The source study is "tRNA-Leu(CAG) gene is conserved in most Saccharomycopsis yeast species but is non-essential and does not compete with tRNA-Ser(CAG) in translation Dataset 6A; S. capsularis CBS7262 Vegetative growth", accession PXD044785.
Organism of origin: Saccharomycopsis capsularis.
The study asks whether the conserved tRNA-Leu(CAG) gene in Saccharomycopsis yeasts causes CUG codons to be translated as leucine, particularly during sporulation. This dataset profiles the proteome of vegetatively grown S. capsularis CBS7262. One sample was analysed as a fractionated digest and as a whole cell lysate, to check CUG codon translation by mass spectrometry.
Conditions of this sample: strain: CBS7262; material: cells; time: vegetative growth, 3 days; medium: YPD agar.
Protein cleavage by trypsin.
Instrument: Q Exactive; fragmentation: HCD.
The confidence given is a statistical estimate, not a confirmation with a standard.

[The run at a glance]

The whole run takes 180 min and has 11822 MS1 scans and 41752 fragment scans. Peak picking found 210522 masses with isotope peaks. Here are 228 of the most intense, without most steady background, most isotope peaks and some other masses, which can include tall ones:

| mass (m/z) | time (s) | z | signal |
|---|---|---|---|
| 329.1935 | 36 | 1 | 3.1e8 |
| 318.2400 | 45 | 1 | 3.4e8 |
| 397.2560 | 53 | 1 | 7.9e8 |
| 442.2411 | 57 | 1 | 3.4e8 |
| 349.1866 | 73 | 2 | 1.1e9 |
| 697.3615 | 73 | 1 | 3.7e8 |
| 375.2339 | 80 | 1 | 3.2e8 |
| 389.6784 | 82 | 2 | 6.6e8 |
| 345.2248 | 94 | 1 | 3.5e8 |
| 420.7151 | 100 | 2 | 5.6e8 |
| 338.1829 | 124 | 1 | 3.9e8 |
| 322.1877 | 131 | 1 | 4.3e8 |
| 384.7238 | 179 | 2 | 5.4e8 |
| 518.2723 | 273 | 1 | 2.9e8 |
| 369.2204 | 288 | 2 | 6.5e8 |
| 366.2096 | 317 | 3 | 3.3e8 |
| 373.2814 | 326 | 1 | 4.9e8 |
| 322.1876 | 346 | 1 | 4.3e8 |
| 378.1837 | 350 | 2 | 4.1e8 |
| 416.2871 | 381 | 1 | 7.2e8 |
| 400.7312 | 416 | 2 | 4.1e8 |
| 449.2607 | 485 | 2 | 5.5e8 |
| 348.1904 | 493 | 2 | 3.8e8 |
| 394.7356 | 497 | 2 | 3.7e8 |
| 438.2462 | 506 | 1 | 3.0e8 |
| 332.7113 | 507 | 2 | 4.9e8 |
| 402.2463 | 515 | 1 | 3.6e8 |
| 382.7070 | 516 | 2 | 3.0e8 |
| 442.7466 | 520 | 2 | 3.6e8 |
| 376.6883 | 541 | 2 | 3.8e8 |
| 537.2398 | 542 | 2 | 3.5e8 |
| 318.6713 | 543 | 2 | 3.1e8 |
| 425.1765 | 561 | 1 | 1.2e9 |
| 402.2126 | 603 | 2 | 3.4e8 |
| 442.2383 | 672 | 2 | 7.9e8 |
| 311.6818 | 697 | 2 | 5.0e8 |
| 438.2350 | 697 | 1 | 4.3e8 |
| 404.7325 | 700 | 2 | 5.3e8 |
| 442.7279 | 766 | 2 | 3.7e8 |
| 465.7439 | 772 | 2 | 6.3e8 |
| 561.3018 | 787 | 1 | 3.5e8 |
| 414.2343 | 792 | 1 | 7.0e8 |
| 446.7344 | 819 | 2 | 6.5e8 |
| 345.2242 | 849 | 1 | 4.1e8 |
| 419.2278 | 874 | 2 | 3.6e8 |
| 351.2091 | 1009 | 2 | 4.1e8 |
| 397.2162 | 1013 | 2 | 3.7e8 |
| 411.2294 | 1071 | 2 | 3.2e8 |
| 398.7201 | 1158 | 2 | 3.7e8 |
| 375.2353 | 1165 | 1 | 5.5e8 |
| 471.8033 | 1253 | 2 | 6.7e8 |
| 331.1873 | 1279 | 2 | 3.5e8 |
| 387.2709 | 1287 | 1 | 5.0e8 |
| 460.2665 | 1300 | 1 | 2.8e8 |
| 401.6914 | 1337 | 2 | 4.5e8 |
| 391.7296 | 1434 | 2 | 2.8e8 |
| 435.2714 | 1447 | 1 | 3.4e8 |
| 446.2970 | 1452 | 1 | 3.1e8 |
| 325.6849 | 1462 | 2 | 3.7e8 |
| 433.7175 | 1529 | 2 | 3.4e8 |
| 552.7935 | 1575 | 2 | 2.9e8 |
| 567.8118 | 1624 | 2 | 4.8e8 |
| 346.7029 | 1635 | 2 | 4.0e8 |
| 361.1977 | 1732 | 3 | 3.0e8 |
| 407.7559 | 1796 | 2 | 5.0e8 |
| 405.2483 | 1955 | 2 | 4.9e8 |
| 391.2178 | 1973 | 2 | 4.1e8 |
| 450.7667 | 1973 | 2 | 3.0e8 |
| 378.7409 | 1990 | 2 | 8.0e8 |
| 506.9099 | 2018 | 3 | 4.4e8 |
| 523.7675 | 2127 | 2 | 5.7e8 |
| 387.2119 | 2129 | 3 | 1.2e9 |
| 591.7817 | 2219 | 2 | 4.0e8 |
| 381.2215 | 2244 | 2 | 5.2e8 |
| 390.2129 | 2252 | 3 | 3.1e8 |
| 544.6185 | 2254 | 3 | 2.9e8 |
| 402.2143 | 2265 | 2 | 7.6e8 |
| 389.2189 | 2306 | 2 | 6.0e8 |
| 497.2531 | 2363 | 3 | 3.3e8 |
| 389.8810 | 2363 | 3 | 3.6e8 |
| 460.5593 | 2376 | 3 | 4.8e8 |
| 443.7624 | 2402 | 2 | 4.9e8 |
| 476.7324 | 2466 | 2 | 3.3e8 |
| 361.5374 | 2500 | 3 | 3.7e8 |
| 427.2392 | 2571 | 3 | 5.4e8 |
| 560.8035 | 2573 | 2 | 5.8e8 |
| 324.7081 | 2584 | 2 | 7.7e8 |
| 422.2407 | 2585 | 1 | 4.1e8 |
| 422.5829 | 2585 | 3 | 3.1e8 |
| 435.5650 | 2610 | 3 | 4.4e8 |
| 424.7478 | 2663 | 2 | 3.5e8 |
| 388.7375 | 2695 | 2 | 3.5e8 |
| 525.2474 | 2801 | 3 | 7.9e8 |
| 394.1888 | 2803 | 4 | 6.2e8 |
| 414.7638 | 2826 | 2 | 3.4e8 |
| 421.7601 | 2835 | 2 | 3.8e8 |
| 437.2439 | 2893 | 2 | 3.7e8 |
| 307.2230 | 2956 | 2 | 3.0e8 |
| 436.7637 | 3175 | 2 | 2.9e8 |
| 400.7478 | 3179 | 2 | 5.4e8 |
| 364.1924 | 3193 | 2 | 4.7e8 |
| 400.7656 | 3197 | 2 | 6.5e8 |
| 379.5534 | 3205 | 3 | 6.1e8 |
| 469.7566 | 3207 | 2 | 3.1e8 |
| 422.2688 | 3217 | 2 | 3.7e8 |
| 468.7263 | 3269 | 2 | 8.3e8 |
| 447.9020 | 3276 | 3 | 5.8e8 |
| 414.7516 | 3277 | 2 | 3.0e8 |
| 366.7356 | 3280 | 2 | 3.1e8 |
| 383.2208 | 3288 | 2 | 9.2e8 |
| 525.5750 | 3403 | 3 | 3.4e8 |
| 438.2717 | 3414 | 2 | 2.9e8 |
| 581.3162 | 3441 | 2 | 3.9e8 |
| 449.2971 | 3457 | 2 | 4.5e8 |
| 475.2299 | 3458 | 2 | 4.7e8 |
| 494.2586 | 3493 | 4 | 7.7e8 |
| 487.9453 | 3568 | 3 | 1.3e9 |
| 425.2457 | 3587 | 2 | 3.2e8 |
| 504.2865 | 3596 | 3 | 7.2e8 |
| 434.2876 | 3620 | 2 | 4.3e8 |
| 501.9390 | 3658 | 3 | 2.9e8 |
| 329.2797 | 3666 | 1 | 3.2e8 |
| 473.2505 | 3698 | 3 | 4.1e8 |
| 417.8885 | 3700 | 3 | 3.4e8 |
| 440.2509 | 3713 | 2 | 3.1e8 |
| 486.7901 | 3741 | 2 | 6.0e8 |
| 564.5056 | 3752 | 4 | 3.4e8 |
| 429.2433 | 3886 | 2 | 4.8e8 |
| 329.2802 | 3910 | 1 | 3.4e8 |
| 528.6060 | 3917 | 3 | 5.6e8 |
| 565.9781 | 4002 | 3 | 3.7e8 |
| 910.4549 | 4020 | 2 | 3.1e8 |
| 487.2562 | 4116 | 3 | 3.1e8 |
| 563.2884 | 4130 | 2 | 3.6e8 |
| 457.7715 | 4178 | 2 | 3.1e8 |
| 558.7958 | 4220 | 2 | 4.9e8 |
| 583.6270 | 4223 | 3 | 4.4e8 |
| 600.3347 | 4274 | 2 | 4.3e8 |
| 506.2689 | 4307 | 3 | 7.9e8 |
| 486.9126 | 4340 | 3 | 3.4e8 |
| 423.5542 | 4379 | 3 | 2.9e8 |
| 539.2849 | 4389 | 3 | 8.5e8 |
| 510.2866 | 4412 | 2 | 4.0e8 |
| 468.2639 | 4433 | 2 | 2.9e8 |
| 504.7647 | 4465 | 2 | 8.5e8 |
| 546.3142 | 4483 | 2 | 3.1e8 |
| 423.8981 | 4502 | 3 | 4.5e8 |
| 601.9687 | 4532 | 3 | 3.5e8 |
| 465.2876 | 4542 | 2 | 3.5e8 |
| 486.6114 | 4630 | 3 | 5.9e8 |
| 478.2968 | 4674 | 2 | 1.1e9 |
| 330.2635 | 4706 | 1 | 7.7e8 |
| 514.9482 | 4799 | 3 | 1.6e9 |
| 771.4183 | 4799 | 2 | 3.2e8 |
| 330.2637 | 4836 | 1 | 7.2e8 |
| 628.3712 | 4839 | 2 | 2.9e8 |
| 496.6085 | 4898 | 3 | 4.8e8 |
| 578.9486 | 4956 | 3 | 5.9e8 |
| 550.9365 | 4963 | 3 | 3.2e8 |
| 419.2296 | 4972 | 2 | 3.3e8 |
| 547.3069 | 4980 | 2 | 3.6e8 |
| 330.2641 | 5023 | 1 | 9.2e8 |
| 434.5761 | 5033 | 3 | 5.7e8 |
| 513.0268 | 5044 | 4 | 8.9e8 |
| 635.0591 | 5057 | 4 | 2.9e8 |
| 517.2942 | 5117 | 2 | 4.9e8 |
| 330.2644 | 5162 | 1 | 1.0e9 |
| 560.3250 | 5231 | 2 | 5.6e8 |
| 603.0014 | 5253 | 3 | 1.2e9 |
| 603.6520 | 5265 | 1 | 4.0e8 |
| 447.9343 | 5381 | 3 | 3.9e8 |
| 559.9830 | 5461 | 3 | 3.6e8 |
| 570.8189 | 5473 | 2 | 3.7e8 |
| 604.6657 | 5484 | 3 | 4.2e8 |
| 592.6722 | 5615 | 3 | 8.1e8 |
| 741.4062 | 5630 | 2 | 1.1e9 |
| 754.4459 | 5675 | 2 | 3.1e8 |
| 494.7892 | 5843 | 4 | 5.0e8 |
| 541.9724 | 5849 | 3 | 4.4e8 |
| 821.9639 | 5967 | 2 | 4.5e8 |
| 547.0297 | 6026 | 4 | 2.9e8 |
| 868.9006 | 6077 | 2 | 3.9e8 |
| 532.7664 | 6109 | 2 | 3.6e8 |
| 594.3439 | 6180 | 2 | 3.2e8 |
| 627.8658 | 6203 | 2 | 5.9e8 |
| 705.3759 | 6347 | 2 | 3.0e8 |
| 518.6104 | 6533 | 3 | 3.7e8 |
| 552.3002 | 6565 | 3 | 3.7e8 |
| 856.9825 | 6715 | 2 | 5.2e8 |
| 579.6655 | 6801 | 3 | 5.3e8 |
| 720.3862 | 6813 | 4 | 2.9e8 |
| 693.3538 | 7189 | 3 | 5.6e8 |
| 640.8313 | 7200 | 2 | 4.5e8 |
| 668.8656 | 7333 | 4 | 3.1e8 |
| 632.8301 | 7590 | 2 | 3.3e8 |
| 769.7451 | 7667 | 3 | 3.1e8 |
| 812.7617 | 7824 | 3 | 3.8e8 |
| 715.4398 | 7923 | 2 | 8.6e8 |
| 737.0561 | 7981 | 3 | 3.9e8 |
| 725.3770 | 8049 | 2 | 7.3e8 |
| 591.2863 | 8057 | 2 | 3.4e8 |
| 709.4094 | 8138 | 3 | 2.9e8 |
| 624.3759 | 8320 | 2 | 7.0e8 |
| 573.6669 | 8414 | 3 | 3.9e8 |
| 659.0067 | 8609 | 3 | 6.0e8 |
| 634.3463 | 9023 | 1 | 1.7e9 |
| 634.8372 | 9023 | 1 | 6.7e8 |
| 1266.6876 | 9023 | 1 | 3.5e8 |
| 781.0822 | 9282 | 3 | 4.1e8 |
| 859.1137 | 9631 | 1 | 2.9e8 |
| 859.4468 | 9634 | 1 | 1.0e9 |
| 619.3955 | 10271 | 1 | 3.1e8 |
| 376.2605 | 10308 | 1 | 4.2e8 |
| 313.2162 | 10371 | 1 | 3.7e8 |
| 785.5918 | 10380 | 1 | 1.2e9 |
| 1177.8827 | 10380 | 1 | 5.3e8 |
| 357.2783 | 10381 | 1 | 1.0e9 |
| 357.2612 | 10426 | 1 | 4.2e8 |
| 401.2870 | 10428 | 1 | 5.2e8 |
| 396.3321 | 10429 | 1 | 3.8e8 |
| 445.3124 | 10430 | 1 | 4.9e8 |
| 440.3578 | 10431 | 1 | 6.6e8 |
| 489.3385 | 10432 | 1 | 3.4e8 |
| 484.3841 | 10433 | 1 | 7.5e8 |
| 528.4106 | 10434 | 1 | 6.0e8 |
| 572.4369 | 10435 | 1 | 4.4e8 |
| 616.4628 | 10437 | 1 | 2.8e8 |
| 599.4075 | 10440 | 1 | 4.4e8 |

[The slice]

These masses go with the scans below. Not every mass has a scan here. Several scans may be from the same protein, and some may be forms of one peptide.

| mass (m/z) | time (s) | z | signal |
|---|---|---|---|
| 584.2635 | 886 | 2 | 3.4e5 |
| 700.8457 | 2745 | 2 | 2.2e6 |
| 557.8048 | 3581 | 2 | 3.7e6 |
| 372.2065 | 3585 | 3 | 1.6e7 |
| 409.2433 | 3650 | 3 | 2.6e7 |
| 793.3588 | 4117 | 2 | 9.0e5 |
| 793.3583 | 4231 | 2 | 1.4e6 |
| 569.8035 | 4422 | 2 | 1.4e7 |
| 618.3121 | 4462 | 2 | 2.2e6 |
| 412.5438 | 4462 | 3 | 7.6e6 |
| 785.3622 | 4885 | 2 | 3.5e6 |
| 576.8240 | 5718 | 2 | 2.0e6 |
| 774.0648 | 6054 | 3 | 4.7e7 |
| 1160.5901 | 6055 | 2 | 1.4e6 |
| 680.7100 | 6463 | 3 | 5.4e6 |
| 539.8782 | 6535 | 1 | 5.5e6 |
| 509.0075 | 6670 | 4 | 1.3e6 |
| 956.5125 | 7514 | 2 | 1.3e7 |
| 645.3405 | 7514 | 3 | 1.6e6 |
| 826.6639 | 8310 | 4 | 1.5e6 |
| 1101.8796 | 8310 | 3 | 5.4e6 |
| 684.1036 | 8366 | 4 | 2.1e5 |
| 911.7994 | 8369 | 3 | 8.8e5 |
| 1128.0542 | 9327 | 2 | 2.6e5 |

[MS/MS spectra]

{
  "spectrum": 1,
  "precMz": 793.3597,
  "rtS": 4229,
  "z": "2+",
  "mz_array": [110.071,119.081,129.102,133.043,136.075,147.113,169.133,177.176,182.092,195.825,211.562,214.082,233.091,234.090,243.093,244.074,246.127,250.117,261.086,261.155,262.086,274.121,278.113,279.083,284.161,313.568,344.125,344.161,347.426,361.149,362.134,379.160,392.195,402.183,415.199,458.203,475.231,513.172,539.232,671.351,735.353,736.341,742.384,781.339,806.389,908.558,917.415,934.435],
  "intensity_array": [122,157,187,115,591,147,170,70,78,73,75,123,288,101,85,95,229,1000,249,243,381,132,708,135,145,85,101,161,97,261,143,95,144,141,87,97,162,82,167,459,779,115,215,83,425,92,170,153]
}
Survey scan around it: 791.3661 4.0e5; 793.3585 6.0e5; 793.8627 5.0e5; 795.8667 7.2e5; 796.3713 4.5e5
First choice: NYTC[+57.0215]LQAPVM[+15.9949]MNK, 0.95; else NYTC[+57.0215]LQAPVMM[+15.9949]NK, 0.05
The peaks do not settle the modification site.
Protein: serine--tRNA ligase (DASC09_045240, A0AAV5QRX1, Saccharomycopsis crataegensis)
Peaks accounted for, assuming the first: 129.102 is y1-H2O+; 133.043 is immonium C(cam); 136.075 is immonium Y; 147.113 is y1+; 234.090 is int. TC[+57.0215]-CO; 244.074 is int. TC[+57.0215]-H2O; 246.127 is int. C[+57.0215]L-CO; 250.117 is a2+; 261.086 is b2-NH3+; 261.155 is y2+; 262.086 is int. TC[+57.0215]; 274.121 is int. C[+57.0215]L; 278.113 is b2+; 279.083 is int. M[+15.9949]M; 344.161 is int. PVM[+15.9949]; 361.149 is b3-H2O+; 362.134 is b3-NH3+; 379.160 is b3+; 392.195 is y3+; 415.199 is int. APVM[+15.9949]; 475.231 is y4-CH4SO+; 539.232 is y4+; 671.351 is y6-CH4SO+; 735.353 is y6+; 736.341 is y12++; 806.389 is y7+; 917.415 is y8-NH3+; 934.435 is y8+

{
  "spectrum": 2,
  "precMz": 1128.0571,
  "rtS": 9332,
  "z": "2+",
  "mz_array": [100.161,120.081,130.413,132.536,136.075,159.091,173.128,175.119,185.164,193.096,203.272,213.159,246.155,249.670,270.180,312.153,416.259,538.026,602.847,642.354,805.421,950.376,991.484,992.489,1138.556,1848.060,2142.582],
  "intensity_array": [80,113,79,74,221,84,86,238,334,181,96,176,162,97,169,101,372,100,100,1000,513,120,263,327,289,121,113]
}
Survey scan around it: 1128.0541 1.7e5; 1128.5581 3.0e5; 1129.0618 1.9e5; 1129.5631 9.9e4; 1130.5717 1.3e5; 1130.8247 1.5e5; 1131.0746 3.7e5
First choice: VIGYDDVNQLFWYPEGIAR, 0.99
Protein: 1,3-beta-glucan synthase (DASC09_014040, A0AAV5QI67, Saccharomycopsis crataegensis)
Peaks accounted for: 120.081 is immonium F; 136.075 is immonium Y; 159.091 is immonium W; 175.119 is y1+; 185.164 is a2+; 213.159 is b2+; 246.155 is y2+; 270.180 is b3+; 416.259 is y4+; 642.354 is y6+; 805.421 is y7+; 991.484 is y8+; 992.489 is y8+ isotope; 1138.556 is y9+

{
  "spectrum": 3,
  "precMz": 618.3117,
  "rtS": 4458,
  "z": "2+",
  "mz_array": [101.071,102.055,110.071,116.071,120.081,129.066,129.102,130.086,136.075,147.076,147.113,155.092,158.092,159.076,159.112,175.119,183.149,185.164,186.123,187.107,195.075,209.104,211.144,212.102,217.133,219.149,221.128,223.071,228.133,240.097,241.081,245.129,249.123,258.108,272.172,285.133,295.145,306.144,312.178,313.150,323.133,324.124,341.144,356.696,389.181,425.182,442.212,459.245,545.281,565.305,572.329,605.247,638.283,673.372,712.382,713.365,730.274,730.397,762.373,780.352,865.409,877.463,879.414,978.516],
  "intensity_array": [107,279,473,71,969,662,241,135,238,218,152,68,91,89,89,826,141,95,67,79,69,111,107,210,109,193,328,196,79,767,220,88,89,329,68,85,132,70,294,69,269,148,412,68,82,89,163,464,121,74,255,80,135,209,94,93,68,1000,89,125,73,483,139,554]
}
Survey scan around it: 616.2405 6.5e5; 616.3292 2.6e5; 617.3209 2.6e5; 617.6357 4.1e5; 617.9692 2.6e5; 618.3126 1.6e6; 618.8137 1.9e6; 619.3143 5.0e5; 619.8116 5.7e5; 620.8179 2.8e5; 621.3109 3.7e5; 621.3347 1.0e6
First choice: EQTFGTLFHR, 0.99
Protein: 1,3-beta-glucan synthase (DASC09_014040, A0AAV5QI67, Saccharomycopsis crataegensis)
Peaks accounted for: 101.071 is immonium Q; 102.055 is a1+; 110.071 is immonium H; 120.081 is immonium F; 158.092 is y1-NH3+; 159.076 is int. GT; 175.119 is y1+; 221.128 is int. TF-CO; 240.097 is b2-H2O+; 241.081 is b2-NH3+; 249.123 is int. TF; 258.108 is b2+; 285.133 is int. FH; 306.144 is int. TFG; 312.178 is y2+; 341.144 is b3-H2O+; 356.696 is y6-H2O++; 459.245 is y3+; 545.281 is y9-NH3++; 572.329 is y4+; 673.372 is y5+; 712.382 is y6-H2O+; 713.365 is y6-NH3+; 730.397 is y6+; 877.463 is y7+; 978.516 is y8+

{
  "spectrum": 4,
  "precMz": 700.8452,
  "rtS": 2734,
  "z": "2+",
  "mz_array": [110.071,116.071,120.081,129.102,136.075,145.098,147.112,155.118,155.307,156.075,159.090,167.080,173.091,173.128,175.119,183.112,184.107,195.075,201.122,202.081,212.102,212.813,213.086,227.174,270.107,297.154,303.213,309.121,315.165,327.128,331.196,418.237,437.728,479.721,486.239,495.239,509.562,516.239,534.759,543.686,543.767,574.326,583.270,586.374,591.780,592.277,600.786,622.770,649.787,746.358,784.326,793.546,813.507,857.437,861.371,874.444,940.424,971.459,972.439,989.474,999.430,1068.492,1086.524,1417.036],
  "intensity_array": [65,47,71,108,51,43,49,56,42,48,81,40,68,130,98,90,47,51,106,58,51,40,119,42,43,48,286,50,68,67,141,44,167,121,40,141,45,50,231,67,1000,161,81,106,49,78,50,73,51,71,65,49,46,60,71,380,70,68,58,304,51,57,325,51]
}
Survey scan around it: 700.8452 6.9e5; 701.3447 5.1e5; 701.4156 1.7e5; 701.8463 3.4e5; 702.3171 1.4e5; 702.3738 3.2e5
First choice: LSNPN[+0.9840]GGWGVDRK, 0.99
Protein: Ribosomal 60S subunit protein L7A (DASC09_000330, A0AAV5QD89, Saccharomycopsis crataegensis)
Peaks accounted for: 129.102 is y1-H2O+; 147.112 is y1+; 159.090 is immonium W; 173.128 is a2+; 183.112 is b2-H2O+; 184.107 is int. NP-CO; 201.122 is b2+; 202.081 is int. SN; 212.102 is int. NP; 213.086 is int. PN[+0.9840]; 270.107 is int. PN[+0.9840]G; 297.154 is b3-H2O+; 303.213 is y2+; 315.165 is b3+; 327.128 is int. NPN[+0.9840]; 418.237 is y3+; 437.728 is y8++; 486.239 is y9-H2O++; 495.239 is y9++; 534.759 is y10-H2O++; 543.767 is y10++; 574.326 is y5+; 591.780 is y11-H2O++; 592.277 is y11-NH3++; 600.786 is y11++; 874.444 is y8+; 971.459 is y9-H2O+; 972.439 is y9-NH3+; 989.474 is y9+; 1086.524 is y10+

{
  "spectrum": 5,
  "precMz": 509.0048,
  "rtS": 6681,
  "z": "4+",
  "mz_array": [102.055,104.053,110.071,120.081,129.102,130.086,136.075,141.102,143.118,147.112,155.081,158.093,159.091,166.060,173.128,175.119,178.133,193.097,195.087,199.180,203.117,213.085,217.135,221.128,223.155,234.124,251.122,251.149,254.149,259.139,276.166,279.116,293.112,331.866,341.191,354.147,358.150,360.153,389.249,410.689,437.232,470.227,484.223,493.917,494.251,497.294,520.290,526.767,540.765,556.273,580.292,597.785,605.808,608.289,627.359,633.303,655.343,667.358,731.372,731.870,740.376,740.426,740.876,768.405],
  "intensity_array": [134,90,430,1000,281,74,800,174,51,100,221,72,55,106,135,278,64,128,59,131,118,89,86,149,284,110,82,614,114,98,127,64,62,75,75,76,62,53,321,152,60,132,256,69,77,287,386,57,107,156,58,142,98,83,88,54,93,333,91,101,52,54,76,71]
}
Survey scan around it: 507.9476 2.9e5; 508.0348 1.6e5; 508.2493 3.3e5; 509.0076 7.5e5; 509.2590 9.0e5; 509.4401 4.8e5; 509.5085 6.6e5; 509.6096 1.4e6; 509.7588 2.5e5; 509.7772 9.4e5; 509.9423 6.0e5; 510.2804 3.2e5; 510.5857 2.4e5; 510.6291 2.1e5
First choice: not identified

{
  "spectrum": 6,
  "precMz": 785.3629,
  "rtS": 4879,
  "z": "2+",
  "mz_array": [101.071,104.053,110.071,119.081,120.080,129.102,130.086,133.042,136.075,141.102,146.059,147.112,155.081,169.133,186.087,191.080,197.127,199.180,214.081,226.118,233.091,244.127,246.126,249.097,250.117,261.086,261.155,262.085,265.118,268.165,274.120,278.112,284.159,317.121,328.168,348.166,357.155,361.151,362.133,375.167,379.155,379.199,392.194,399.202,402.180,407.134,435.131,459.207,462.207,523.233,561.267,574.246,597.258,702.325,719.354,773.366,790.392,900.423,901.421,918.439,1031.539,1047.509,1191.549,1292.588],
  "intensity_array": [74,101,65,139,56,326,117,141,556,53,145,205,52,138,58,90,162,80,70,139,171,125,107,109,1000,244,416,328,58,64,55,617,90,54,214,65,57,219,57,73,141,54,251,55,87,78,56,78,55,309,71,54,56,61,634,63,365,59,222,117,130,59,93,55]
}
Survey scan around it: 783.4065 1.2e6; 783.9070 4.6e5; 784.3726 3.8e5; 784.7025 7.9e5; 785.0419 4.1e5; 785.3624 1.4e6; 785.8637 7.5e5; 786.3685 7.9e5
Compared with scan 1, the neutral mass is about 15.99 Da lighter. The peaks in common include that scan's b2+, b3+, y1+, y2+ and y3+. Moved by the same mass: that scan's y4+ to 523.233, y6+ to 719.354, y7+ to 790.392, y8+ to 918.439.
First choice: NYTC[+57.0215]LQAPVMMNK, 0.99
Protein: serine--tRNA ligase (DASC09_045240, A0AAV5QRX1, Saccharomycopsis crataegensis)
Peaks accounted for: 101.071 is immonium Q; 104.053 is immonium M; 129.102 is y1-H2O+; 130.086 is y1-NH3+; 133.042 is immonium C(cam); 136.075 is immonium Y; 147.112 is y1+; 169.133 is int. PV-CO; 197.127 is int. PV; 244.127 is y2-NH3+; 246.126 is int. C[+57.0215]L-CO; 250.117 is a2+; 261.086 is b2-NH3+; 261.155 is y2+; 262.085 is int. TC[+57.0215]; 265.118 is int. YT; 268.165 is int. APV; 274.120 is int. C[+57.0215]L; 278.112 is b2+; 328.168 is int. PVM; 361.151 is b3-H2O+; 362.133 is b3-NH3+; 375.167 is y3-NH3+; 379.155 is b3+; 392.194 is y3+; 399.202 is int. APVM; 402.180 is int. C[+57.0215]LQ; 459.207 is int. PVMM; 523.233 is y4+; 702.325 is y6-NH3+; 719.354 is y6+; 773.366 is y7-NH3+; 790.392 is y7+; 901.421 is y8-NH3+; 918.439 is y8+; 1031.539 is y9+

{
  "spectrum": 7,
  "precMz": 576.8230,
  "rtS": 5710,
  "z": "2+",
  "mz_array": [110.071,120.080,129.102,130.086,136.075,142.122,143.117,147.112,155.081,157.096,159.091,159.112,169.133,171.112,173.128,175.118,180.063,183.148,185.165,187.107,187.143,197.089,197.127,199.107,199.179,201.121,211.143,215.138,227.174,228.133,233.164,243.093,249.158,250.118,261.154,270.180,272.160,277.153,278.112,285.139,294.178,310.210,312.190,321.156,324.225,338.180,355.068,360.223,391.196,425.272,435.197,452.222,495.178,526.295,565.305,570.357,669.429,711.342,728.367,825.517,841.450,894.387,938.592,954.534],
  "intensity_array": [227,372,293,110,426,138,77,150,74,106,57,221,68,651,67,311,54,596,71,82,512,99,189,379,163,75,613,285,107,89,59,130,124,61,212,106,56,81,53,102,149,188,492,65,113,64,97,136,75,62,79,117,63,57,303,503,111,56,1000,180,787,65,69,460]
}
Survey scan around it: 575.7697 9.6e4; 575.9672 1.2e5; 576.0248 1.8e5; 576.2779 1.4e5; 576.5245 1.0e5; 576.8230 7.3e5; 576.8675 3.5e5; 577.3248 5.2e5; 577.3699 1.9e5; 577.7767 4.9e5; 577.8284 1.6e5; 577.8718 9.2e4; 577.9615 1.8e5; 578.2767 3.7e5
First choice: TPLIYLNYR, 0.99
Protein: Swi3 protein (DASC09_044470, A0AAV5QQI1, Saccharomycopsis crataegensis)
Peaks accounted for: 136.075 is immonium Y; 171.112 is a2+; 175.118 is y1+; 183.148 is int. PL-CO; 199.107 is b2+; 199.179 is int. LI-CO; 211.143 is int. PL; 227.174 is int. LI; 228.133 is int. LN; 249.158 is int. IY-CO; 250.118 is int. NY-CO; 277.153 is int. IY; 278.112 is int. NY; 294.178 is b3-H2O+; 312.190 is b3+; 321.156 is y2-NH3+; 324.225 is int. PLI; 338.180 is y2+; 391.196 is int. YLN; 425.272 is b4+; 435.197 is y3-NH3+; 452.222 is y3+; 526.295 is y8++; 565.305 is y4+; 711.342 is y5-NH3+; 728.367 is y5+; 841.450 is y6+; 954.534 is y7+

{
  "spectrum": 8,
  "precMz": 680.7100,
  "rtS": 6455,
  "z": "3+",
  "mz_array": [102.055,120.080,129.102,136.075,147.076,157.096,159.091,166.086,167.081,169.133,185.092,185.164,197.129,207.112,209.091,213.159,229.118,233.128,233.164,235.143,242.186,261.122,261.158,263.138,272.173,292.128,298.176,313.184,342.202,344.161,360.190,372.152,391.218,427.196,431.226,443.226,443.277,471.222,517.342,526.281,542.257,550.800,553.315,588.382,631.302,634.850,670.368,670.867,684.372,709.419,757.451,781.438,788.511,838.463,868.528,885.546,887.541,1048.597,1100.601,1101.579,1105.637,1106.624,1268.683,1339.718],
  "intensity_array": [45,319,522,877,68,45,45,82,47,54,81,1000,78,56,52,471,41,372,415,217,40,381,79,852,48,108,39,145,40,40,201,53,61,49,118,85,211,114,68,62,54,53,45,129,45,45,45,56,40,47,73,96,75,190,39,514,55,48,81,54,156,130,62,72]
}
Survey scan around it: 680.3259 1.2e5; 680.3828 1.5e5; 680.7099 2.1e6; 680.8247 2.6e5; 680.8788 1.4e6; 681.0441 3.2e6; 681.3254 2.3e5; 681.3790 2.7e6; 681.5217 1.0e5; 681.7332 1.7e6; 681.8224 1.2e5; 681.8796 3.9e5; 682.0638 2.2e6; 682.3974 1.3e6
First choice: LVEPYVAYGYPSLATIRK, 0.99
Protein: Ribosomal 60S subunit protein L7A (DASC09_000330, A0AAV5QD89, Saccharomycopsis crataegensis)
Peaks accounted for: 102.055 is immonium E; 129.102 is y1-H2O+; 136.075 is immonium Y; 185.164 is a2+; 213.159 is b2+; 292.128 is int. AYG; 298.176 is int. PSL; 342.202 is b3+; 360.190 is int. PYV; 431.226 is int. PYVA; 443.277 is y8++; 517.342 is y4+; 553.315 is y10++; 588.382 is y5+; 634.850 is y11++; 670.368 is y12++; 670.867 is y12++ isotope; 788.511 is y7+; 868.528 is y8-NH3+; 885.546 is y8+; 1048.597 is y9+; 1105.637 is y10+; 1268.683 is y11+; 1339.718 is y12+

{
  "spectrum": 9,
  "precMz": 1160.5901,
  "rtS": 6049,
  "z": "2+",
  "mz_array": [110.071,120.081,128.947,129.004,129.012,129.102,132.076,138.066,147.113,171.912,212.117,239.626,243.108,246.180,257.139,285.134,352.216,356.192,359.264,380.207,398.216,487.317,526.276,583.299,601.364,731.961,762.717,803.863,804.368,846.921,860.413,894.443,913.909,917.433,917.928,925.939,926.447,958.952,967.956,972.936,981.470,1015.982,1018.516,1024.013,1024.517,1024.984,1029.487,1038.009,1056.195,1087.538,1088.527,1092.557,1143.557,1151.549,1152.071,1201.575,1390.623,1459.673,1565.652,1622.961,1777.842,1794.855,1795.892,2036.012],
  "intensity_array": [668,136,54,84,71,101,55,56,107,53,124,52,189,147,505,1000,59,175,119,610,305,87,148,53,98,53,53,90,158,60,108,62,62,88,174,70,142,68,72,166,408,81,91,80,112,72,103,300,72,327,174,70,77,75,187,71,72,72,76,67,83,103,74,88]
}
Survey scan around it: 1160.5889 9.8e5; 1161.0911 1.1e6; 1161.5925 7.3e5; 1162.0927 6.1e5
First choice: HFIQGGSFGNREEFINQLVK, 0.99
Protein: Ribosomal 60S subunit protein L7A (DASC09_000330, A0AAV5QD89, Saccharomycopsis crataegensis)
Peaks accounted for: 110.071 is immonium H; 120.081 is immonium F; 129.102 is y1-H2O+; 147.113 is y1+; 243.108 is int. NQ; 246.180 is y2+; 257.139 is a2+; 285.134 is b2+; 356.192 is int. INQ; 359.264 is y3+; 380.207 is b3-H2O+; 398.216 is b3+; 487.317 is y4+; 526.276 is b4+; 583.299 is b5+; 601.364 is y5+; 803.863 is b14++; 804.368 is b14++ isotope; 860.413 is b15++; 917.433 is b16++; 917.928 is b16++ isotope; 972.936 is b17-NH3++; 981.470 is b17++; 1018.516 is y18++; 1029.487 is b18-NH3++; 1038.009 is b18++; 1087.538 is b19++; 1152.071 is precursor-NH3++; 1201.575 is b11+; 1459.673 is b13+

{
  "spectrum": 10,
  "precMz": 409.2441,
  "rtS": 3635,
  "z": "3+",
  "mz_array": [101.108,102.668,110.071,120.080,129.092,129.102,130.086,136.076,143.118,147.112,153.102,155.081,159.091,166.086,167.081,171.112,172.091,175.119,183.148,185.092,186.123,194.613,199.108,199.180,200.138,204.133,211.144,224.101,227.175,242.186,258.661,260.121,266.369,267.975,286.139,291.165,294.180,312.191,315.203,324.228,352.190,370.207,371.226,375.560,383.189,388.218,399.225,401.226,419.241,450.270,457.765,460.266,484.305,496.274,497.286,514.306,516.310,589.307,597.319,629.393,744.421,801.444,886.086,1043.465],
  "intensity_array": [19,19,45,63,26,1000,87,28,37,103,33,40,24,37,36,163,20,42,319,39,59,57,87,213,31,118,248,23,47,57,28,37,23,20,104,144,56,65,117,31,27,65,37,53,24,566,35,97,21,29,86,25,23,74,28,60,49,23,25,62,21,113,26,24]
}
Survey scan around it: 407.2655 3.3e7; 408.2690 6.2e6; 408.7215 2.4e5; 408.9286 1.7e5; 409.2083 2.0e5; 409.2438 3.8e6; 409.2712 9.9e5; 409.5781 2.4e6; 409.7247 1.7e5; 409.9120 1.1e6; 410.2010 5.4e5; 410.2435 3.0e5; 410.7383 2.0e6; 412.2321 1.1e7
First choice: TPLLGDLKPSGK, 0.99
Protein: dihydroxy-acid dehydratase (DASC09_048120, A0AAV5QSD2, Saccharomycopsis crataegensis)
Peaks accounted for: 101.108 is immonium K; 129.102 is y1-H2O+; 130.086 is y1-NH3+; 147.112 is y1+; 167.081 is int. PS-H2O; 171.112 is a2+; 183.148 is int. PL-CO; 185.092 is int. PS; 186.123 is y2-H2O+; 194.613 is y4++; 199.108 is b2+; 199.180 is int. LL-CO; 204.133 is y2+; 211.144 is int. PL; 227.175 is int. LL; 242.186 is int. LK; 258.661 is y5++; 286.139 is int. LGD; 291.165 is y3+; 294.180 is b3-H2O+; 312.191 is b3+; 315.203 is y6++; 324.228 is int. PLL; 370.207 is y4-H2O+; 375.560 is y11+++; 388.218 is y4+; 399.225 is int. LLGD; 401.226 is y8++; 457.765 is y9++; 496.274 is int. PLLGD; 514.306 is y10++; 516.310 is y5+; 597.319 is b6+; 629.393 is y6+; 744.421 is y7+; 801.444 is y8+

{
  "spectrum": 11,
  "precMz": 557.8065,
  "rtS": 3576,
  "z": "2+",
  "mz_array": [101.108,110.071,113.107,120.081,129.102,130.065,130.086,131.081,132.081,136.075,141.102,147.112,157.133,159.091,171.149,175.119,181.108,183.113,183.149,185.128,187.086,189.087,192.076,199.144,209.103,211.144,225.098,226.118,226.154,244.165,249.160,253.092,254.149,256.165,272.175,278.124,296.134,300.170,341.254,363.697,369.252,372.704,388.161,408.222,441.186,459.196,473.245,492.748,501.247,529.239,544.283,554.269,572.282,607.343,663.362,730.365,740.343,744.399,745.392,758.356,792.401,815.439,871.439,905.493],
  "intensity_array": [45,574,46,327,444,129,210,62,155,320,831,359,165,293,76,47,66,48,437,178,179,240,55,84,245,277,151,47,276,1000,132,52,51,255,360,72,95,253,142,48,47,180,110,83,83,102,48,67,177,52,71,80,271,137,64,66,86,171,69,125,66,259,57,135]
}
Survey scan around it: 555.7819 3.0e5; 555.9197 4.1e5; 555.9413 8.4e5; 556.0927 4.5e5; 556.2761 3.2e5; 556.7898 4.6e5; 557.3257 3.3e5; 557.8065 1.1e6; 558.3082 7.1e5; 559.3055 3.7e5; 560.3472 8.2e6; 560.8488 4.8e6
First choice: LWAHSYLPK, 0.99
Protein: Acetylornithine aminotransferase, mitochondrial (DASC09_048690, A0AAV5QST3, Saccharomycopsis crataegensis)
Peaks accounted for: 101.108 is immonium K; 110.071 is immonium H; 129.102 is y1-H2O+; 130.086 is y1-NH3+; 136.075 is immonium Y; 147.112 is y1+; 159.091 is immonium W; 181.108 is int. AH-CO; 183.149 is int. LP-CO; 209.103 is int. AH; 211.144 is int. LP; 225.098 is int. HS; 226.154 is y2-H2O+; 244.165 is y2+; 272.175 is a2+; 278.124 is int. AHS-H2O; 296.134 is int. AHS; 300.170 is b2+; 363.697 is y6-H2O++; 372.704 is y6++; 388.161 is int. HSY; 408.222 is y7++; 459.196 is int. AHSY; 492.748 is y8-NH3++; 501.247 is int. HSYL; 607.343 is y5+; 730.365 is a6+; 740.343 is b6-H2O+; 744.399 is y6+; 758.356 is b6+; 815.439 is y7+; 871.439 is b7+

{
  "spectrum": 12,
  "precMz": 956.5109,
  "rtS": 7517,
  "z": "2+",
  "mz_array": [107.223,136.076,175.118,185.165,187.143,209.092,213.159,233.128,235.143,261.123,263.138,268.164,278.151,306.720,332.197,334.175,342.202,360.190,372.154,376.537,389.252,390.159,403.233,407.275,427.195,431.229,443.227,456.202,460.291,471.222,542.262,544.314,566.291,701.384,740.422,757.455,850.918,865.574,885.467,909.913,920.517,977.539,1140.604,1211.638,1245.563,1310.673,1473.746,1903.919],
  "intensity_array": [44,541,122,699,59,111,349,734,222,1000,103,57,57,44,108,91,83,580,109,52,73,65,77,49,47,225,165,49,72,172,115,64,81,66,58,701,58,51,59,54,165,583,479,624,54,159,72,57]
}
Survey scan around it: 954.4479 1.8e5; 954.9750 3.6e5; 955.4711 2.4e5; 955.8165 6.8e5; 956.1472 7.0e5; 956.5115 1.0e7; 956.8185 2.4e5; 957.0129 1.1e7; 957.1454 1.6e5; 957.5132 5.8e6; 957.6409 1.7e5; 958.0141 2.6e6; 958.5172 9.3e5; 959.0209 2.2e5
Against scan 8, the neutral mass is about 128.10 Da lighter. Shared peaks include scan 8's b2+ and b3+. Shifted by that mass: scan 8's y5+ to 460.291 (y4+ here), y8+ to 757.455 (y7+ here), y9+ to 920.517 (y8+ here), y10+ to 977.539 (y9+ here), y11+ to 1140.604 (y10+ here).
First choice: LVEPYVAYGYPSLATIR, 0.99
Protein: Ribosomal 60S subunit protein L7A (DASC09_000330, A0AAV5QD89, Saccharomycopsis crataegensis)
Peaks accounted for: 136.076 is immonium Y; 175.118 is y1+; 185.165 is a2+; 213.159 is b2+; 233.128 is int. PY-CO; 235.143 is int. YV-CO; 261.123 is int. PY; 263.138 is int. YV; 334.175 is int. YVA; 342.202 is b3+; 360.190 is int. PYV; 389.252 is y3+; 431.229 is int. PYVA; 460.291 is y4+; 701.384 is b6+; 740.422 is y7-NH3+; 757.455 is y7+; 920.517 is y8+; 977.539 is y9+; 1140.604 is y10+; 1211.638 is y11+

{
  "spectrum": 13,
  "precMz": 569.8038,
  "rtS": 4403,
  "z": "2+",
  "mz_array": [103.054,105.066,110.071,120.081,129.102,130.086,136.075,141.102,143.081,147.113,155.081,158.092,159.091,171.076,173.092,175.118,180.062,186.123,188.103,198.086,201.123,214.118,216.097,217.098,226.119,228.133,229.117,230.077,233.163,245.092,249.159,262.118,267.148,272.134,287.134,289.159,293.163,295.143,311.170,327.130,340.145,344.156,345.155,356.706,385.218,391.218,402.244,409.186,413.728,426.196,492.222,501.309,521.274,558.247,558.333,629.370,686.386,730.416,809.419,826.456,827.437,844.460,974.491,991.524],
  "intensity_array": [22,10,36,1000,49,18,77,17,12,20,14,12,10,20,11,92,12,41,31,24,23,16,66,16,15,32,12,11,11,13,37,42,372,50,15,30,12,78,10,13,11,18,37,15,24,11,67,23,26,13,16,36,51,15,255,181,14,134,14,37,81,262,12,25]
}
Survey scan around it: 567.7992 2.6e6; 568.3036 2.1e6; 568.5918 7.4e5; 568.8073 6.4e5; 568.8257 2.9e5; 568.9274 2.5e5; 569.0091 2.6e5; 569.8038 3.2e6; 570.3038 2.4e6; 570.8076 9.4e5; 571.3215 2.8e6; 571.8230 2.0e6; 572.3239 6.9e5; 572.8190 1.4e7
First choice: FFNTAGVINR, 0.99
Protein: Sgn1 protein (DASC09_041940, A0AAV5QR10, Saccharomycopsis crataegensis)
Peaks accounted for: 120.081 is immonium F; 155.081 is int. TA-H2O; 158.092 is y1-NH3+; 173.092 is int. TA; 175.118 is y1+; 188.103 is int. NT-CO; 198.086 is int. NT-H2O; 216.097 is int. NT; 217.098 is int. NT isotope; 228.133 is int. IN; 262.118 is int. FN; 267.148 is a2+; 272.134 is y2-NH3+; 287.134 is int. NTA; 289.159 is y2+; 295.143 is b2+; 344.156 is int. NTAG; 356.706 is y7-H2O++; 385.218 is y3-NH3+; 402.244 is y3+; 409.186 is b3+; 413.728 is y8-H2O++; 492.222 is b4-H2O+; 501.309 is y4+; 558.333 is y5+; 629.370 is y6+; 730.416 is y7+; 826.456 is y8-H2O+; 827.437 is y8-NH3+; 844.460 is y8+; 991.524 is y9+

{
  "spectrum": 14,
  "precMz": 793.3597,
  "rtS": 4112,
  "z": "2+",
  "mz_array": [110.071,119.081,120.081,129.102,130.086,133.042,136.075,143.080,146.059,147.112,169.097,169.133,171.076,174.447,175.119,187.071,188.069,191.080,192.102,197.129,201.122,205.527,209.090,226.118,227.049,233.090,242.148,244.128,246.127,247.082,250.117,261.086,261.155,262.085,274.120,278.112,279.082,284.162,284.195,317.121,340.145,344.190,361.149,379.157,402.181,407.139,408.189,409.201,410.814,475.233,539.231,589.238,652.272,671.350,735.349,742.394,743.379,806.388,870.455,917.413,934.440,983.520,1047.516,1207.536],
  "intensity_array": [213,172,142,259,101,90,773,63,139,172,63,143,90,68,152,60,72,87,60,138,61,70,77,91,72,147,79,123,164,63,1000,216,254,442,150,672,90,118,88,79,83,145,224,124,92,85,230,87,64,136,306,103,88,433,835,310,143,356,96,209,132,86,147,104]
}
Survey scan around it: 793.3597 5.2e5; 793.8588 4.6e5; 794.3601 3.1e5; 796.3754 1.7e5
The same precursor as scan 1, but 2 min earlier. A modification may sit on another residue here, which would move the fragments between the two sites. Recurring here: that scan's b2+, b3+, y1+, y2+, y4+, y6+, y7+ and y8+.
First choice: NYTC[+57.0215]LQAPVMM[+15.9949]NK, 0.95
Protein: serine--tRNA ligase (DASC09_045240, A0AAV5QRX1, Saccharomycopsis crataegensis)
Peaks accounted for: 129.102 is y1-H2O+; 130.086 is y1-NH3+; 133.042 is immonium C(cam); 136.075 is immonium Y; 147.112 is y1+; 169.097 is int. AP; 169.133 is int. PV-CO; 197.129 is int. PV; 242.148 is int. LQ; 244.128 is y2-NH3+; 246.127 is int. C[+57.0215]L-CO; 250.117 is a2+; 261.086 is b2-NH3+; 261.155 is y2+; 262.085 is int. TC[+57.0215]; 274.120 is int. C[+57.0215]L; 278.112 is b2+; 279.082 is int. MM[+15.9949]; 344.190 is y3-CH4SO+; 361.149 is b3-H2O+; 379.157 is b3+; 402.181 is int. C[+57.0215]LQ; 408.189 is y3+; 475.233 is y4-CH4SO+; 539.231 is y4+; 652.272 is b5+; 671.350 is y6-CH4SO+; 735.349 is y6+; 806.388 is y7+; 917.413 is y8-NH3+; 934.440 is y8+

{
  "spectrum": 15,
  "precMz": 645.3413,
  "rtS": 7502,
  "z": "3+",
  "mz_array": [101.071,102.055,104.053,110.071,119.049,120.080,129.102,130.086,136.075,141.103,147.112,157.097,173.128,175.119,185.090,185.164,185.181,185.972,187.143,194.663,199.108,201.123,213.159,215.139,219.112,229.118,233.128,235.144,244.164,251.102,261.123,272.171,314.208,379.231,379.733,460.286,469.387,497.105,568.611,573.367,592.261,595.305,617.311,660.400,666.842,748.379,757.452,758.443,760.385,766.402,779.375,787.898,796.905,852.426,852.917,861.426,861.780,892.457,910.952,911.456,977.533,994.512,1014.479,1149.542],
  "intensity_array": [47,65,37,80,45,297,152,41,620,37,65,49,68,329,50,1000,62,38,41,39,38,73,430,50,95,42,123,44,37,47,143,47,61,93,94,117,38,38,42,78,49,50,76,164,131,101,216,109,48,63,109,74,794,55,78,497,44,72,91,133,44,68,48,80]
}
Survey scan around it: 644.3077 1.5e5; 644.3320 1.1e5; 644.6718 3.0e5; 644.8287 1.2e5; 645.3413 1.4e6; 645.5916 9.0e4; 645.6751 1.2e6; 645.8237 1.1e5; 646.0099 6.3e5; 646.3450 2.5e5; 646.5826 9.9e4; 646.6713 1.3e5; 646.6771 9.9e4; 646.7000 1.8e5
First choice: unidentified

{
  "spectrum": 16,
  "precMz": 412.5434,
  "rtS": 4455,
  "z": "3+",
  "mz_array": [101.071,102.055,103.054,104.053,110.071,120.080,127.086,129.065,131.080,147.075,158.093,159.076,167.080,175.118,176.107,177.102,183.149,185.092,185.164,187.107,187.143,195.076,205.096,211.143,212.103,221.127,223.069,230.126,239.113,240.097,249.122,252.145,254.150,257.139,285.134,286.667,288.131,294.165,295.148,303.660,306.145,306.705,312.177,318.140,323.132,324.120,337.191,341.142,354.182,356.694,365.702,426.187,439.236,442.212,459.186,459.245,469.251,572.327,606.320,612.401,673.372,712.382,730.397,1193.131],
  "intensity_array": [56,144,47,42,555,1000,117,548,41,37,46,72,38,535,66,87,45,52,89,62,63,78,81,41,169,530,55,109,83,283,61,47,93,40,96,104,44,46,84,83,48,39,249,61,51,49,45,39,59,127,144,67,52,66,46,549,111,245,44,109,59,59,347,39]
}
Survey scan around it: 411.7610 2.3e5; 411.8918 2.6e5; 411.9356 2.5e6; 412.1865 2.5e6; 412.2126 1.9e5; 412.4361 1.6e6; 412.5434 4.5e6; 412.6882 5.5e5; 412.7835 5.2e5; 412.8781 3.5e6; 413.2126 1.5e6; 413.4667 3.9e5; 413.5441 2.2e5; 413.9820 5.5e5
Same neutral mass as scan 3, in a different charge state and at about the same time. Recurring here: scan 3's y1+, y2+, y3+, y4+, y5+ and y6+.
First choice: EQTFGTLFHR, 0.99
Protein: 1,3-beta-glucan synthase (DASC09_014040, A0AAV5QI67, Saccharomycopsis crataegensis)
Peaks accounted for: 101.071 is immonium Q; 102.055 is a1+; 110.071 is immonium H; 120.080 is immonium F; 131.080 is int. GT-CO; 158.093 is y1-NH3+; 159.076 is int. GT; 175.118 is y1+; 177.102 is int. FG-CO; 205.096 is int. FG; 221.127 is int. TF-CO; 230.126 is y3++; 240.097 is b2-H2O+; 249.122 is int. TF; 257.139 is int. FH-CO; 285.134 is int. FH; 286.667 is y4++; 288.131 is int. TFG-H2O; 294.165 is y2-H2O+; 295.148 is y2-NH3+; 306.145 is int. TFG; 312.177 is y2+; 337.191 is y5++; 341.142 is b3-H2O+; 356.694 is y6-H2O++; 365.702 is y6++; 439.236 is y7++; 459.245 is y3+; 572.327 is y4+; 673.372 is y5+; 712.382 is y6-H2O+; 730.397 is y6+

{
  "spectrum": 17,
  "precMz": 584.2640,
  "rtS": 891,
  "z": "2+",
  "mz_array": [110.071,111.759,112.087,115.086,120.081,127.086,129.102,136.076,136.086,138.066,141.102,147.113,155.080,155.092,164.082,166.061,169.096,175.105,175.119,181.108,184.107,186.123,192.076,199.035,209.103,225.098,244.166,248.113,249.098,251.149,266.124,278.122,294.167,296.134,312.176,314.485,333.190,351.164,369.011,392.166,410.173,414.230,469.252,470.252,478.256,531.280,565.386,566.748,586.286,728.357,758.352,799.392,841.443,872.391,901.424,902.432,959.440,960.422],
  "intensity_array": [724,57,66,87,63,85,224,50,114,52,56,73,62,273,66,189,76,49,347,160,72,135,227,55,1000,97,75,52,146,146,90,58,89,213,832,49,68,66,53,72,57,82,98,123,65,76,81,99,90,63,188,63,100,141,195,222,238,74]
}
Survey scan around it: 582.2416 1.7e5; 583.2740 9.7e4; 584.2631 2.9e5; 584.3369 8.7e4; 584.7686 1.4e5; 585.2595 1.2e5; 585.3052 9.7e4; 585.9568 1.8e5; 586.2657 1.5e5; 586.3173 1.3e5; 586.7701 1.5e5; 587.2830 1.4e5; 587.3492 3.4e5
First choice: AHSNPFSDHR, 0.90
Protein: tRNA (guanine-N(7)-)-methyltransferase (TRM8, A0AAV5QN98, Saccharomycopsis crataegensis)
Peaks accounted for: 110.071 is immonium H; 112.087 is immonium R-NH3; 120.081 is immonium F; 175.119 is y1+; 181.108 is a2+; 209.103 is b2+; 225.098 is int. HS; 278.122 is b3-H2O+; 294.167 is y2-H2O+; 296.134 is b3+; 312.176 is y2+; 392.166 is b4-H2O+; 410.173 is b4+; 758.352 is y6+; 872.391 is y7+; 959.440 is y8+

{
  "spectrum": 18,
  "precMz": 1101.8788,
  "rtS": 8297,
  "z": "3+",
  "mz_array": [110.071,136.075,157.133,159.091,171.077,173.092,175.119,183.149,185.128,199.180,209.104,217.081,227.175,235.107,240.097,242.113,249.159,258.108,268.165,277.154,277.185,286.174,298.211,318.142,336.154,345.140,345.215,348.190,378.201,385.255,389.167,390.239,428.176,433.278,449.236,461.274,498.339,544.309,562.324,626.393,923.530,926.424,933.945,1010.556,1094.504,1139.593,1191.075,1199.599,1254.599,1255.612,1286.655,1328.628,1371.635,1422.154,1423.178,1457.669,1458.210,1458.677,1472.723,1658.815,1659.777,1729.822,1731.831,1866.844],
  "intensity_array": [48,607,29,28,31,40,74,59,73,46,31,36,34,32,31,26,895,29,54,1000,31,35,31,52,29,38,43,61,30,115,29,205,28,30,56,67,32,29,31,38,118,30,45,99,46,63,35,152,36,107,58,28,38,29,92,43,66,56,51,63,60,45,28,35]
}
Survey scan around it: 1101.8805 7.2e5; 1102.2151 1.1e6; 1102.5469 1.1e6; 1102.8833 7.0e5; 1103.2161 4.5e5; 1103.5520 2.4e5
First choice: YLIATSEQPISAYHAGEWFESPAEQLPIR, 0.99
Protein: serine--tRNA ligase (DASC09_045240, A0AAV5QRX1, Saccharomycopsis crataegensis)
Peaks accounted for: 110.071 is immonium H; 136.075 is immonium Y; 157.133 is int. IA-CO; 159.091 is immonium W; 173.092 is int. AT; 175.119 is y1+; 185.128 is int. IA; 199.180 is int. LI-CO; 209.104 is int. HA; 217.081 is int. SE; 227.175 is int. LI; 235.107 is int. AY; 240.097 is int. EQ-H2O; 249.159 is a2+; 258.108 is int. EQ; 268.165 is int. IAT-H2O; 277.154 is b2+; 286.174 is int. IAT; 298.211 is int. LIA; 345.140 is int. SEQ; 385.255 is y3+; 389.167 is int. ATSE; 390.239 is b3+; 433.278 is a4+; 461.274 is b4+; 498.339 is y4+; 544.309 is b5-H2O+; 562.324 is b5+; 626.393 is y5+; 923.530 is y8+; 933.945 is y16++; 1010.556 is y9+; 1139.593 is y10+; 1191.075 is b21++; 1199.599 is y21++; 1254.599 is y22-H2O++; 1286.655 is y11+; 1371.635 is y24++; 1658.815 is y14+; 1729.822 is y15+

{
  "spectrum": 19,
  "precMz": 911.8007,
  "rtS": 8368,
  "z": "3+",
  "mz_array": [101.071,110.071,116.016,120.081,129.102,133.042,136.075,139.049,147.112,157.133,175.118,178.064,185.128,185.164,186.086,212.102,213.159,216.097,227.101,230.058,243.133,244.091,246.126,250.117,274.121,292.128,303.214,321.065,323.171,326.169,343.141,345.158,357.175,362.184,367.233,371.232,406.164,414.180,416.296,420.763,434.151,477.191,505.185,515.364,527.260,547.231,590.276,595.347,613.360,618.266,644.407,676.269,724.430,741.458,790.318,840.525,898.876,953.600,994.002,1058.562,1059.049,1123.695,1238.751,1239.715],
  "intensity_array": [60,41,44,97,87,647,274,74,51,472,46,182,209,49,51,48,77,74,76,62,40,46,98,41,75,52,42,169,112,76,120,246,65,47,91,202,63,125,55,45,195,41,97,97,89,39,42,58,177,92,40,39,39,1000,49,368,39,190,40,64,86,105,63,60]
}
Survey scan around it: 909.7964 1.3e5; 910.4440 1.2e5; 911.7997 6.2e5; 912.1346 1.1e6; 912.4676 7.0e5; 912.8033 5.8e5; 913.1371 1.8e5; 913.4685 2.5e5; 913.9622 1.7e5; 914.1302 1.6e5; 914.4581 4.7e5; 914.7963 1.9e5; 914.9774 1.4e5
First choice: ALC[+57.0215]C[+57.0215]ILENYQTEDGIIVPEVLRK, 0.99
Protein: serine--tRNA ligase (DASC09_045240, A0AAV5QRX1, Saccharomycopsis crataegensis)
Peaks accounted for: 101.071 is immonium Q; 129.102 is y1-H2O+; 133.042 is immonium C(cam); 136.075 is immonium Y; 147.112 is y1+; 157.133 is a2+; 185.128 is b2+; 185.164 is int. IV-CO; 213.159 is int. IV; 216.097 is int. EN-CO; 227.101 is int. PE; 243.133 is int. LE; 244.091 is int. EN; 246.126 is int. LC[+57.0215]-CO; 274.121 is int. LC[+57.0215]; 292.128 is int. YQ; 303.214 is y2+; 321.065 is int. C[+57.0215]C[+57.0215]; 326.169 is int. VPE; 345.158 is b3+; 357.175 is int. LEN; 371.232 is y6++; 416.296 is y3+; 420.763 is y7++; 434.151 is int. LC[+57.0215]C[+57.0215]; 477.191 is a4+; 505.185 is b4+; 515.364 is y4+; 547.231 is int. LC[+57.0215]C[+57.0215]I; 590.276 is a5+; 618.266 is b5+; 644.407 is y5+; 724.430 is y6-NH3+; 741.458 is y6+; 840.525 is y7+; 953.600 is y8+; 1058.562 is y18++; 1238.751 is y11+

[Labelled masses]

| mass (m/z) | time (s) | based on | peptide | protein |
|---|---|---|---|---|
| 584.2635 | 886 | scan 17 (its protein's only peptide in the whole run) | AHSNPFSDHR | TRM8 (rests on one peptide) |
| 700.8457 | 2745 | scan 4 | LSNPN[+0.9840]GGWGVDRK | Ribosomal 60S subunit protein L7A (A0AAV5QD89) |
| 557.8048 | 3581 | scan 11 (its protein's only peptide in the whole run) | LWAHSYLPK | Acetylornithine aminotransferase, mitochondrial (A0AAV5QST3) (rests on one peptide) |
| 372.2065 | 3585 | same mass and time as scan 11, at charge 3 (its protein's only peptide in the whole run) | LWAHSYLPK | Acetylornithine aminotransferase, mitochondrial (A0AAV5QST3) (rests on one peptide) |
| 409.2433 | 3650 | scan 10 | TPLLGDLKPSGK | dihydroxy-acid dehydratase (A0AAV5QSD2) |
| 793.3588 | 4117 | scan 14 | NYTC[+57.0215]LQAPVMM[+15.9949]NK | serine--tRNA ligase (A0AAV5QRX1) |
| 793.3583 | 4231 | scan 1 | NYTC[+57.0215]LQAPVM[+15.9949]MNK (site uncertain) | serine--tRNA ligase (A0AAV5QRX1) |
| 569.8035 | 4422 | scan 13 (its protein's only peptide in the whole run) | FFNTAGVINR | Sgn1 protein (A0AAV5QR10) (rests on one peptide) |
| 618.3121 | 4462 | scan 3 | EQTFGTLFHR | 1,3-beta-glucan synthase (A0AAV5QI67) |
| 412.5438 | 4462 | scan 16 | EQTFGTLFHR | 1,3-beta-glucan synthase (A0AAV5QI67) |
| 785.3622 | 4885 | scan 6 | NYTC[+57.0215]LQAPVMMNK | serine--tRNA ligase (A0AAV5QRX1) |
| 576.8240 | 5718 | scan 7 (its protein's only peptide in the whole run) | TPLIYLNYR | Swi3 protein (A0AAV5QQI1) (rests on one peptide) |
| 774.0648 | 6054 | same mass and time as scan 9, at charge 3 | HFIQGGSFGNREEFINQLVK | Ribosomal 60S subunit protein L7A (A0AAV5QD89) |
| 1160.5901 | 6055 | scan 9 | HFIQGGSFGNREEFINQLVK | Ribosomal 60S subunit protein L7A (A0AAV5QD89) |
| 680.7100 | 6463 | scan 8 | LVEPYVAYGYPSLATIRK | Ribosomal 60S subunit protein L7A (A0AAV5QD89) |
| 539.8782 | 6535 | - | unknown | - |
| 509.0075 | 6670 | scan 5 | unknown | - |
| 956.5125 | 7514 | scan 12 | LVEPYVAYGYPSLATIR | Ribosomal 60S subunit protein L7A (A0AAV5QD89) |
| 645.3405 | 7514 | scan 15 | unknown | - |
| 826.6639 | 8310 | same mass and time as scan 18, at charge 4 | YLIATSEQPISAYHAGEWFESPAEQLPIR | serine--tRNA ligase (A0AAV5QRX1) |
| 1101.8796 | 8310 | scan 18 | YLIATSEQPISAYHAGEWFESPAEQLPIR | serine--tRNA ligase (A0AAV5QRX1) |
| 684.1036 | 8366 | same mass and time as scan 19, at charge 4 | ALC[+57.0215]C[+57.0215]ILENYQTEDGIIVPEVLRK | serine--tRNA ligase (A0AAV5QRX1) |
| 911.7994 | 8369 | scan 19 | ALC[+57.0215]C[+57.0215]ILENYQTEDGIIVPEVLRK | serine--tRNA ligase (A0AAV5QRX1) |
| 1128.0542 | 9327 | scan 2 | VIGYDDVNQLFWYPEGIAR | 1,3-beta-glucan synthase (A0AAV5QI67) |

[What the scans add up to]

- Scans 1, 6, 14, 18 and 19: 3 peptides of serine--tRNA ligase (DASC09_045240, A0AAV5QRX1, Saccharomycopsis crataegensis). These scans cover residues 203-215, 242-270 and 411-433 of its 462 residues.
- Scans 2, 3 and 16: 2 peptides of 1,3-beta-glucan synthase (DASC09_014040, A0AAV5QI67, Saccharomycopsis crataegensis). These scans cover residues 398-416 and 1184-1193 of its 1885 residues.
- Scans 4, 8, 9 and 12: 4 peptides of Ribosomal 60S subunit protein L7A (DASC09_000330, A0AAV5QD89, Saccharomycopsis crataegensis). These scans cover residues 139-156, 217-229 and 232-251 of its 254 residues.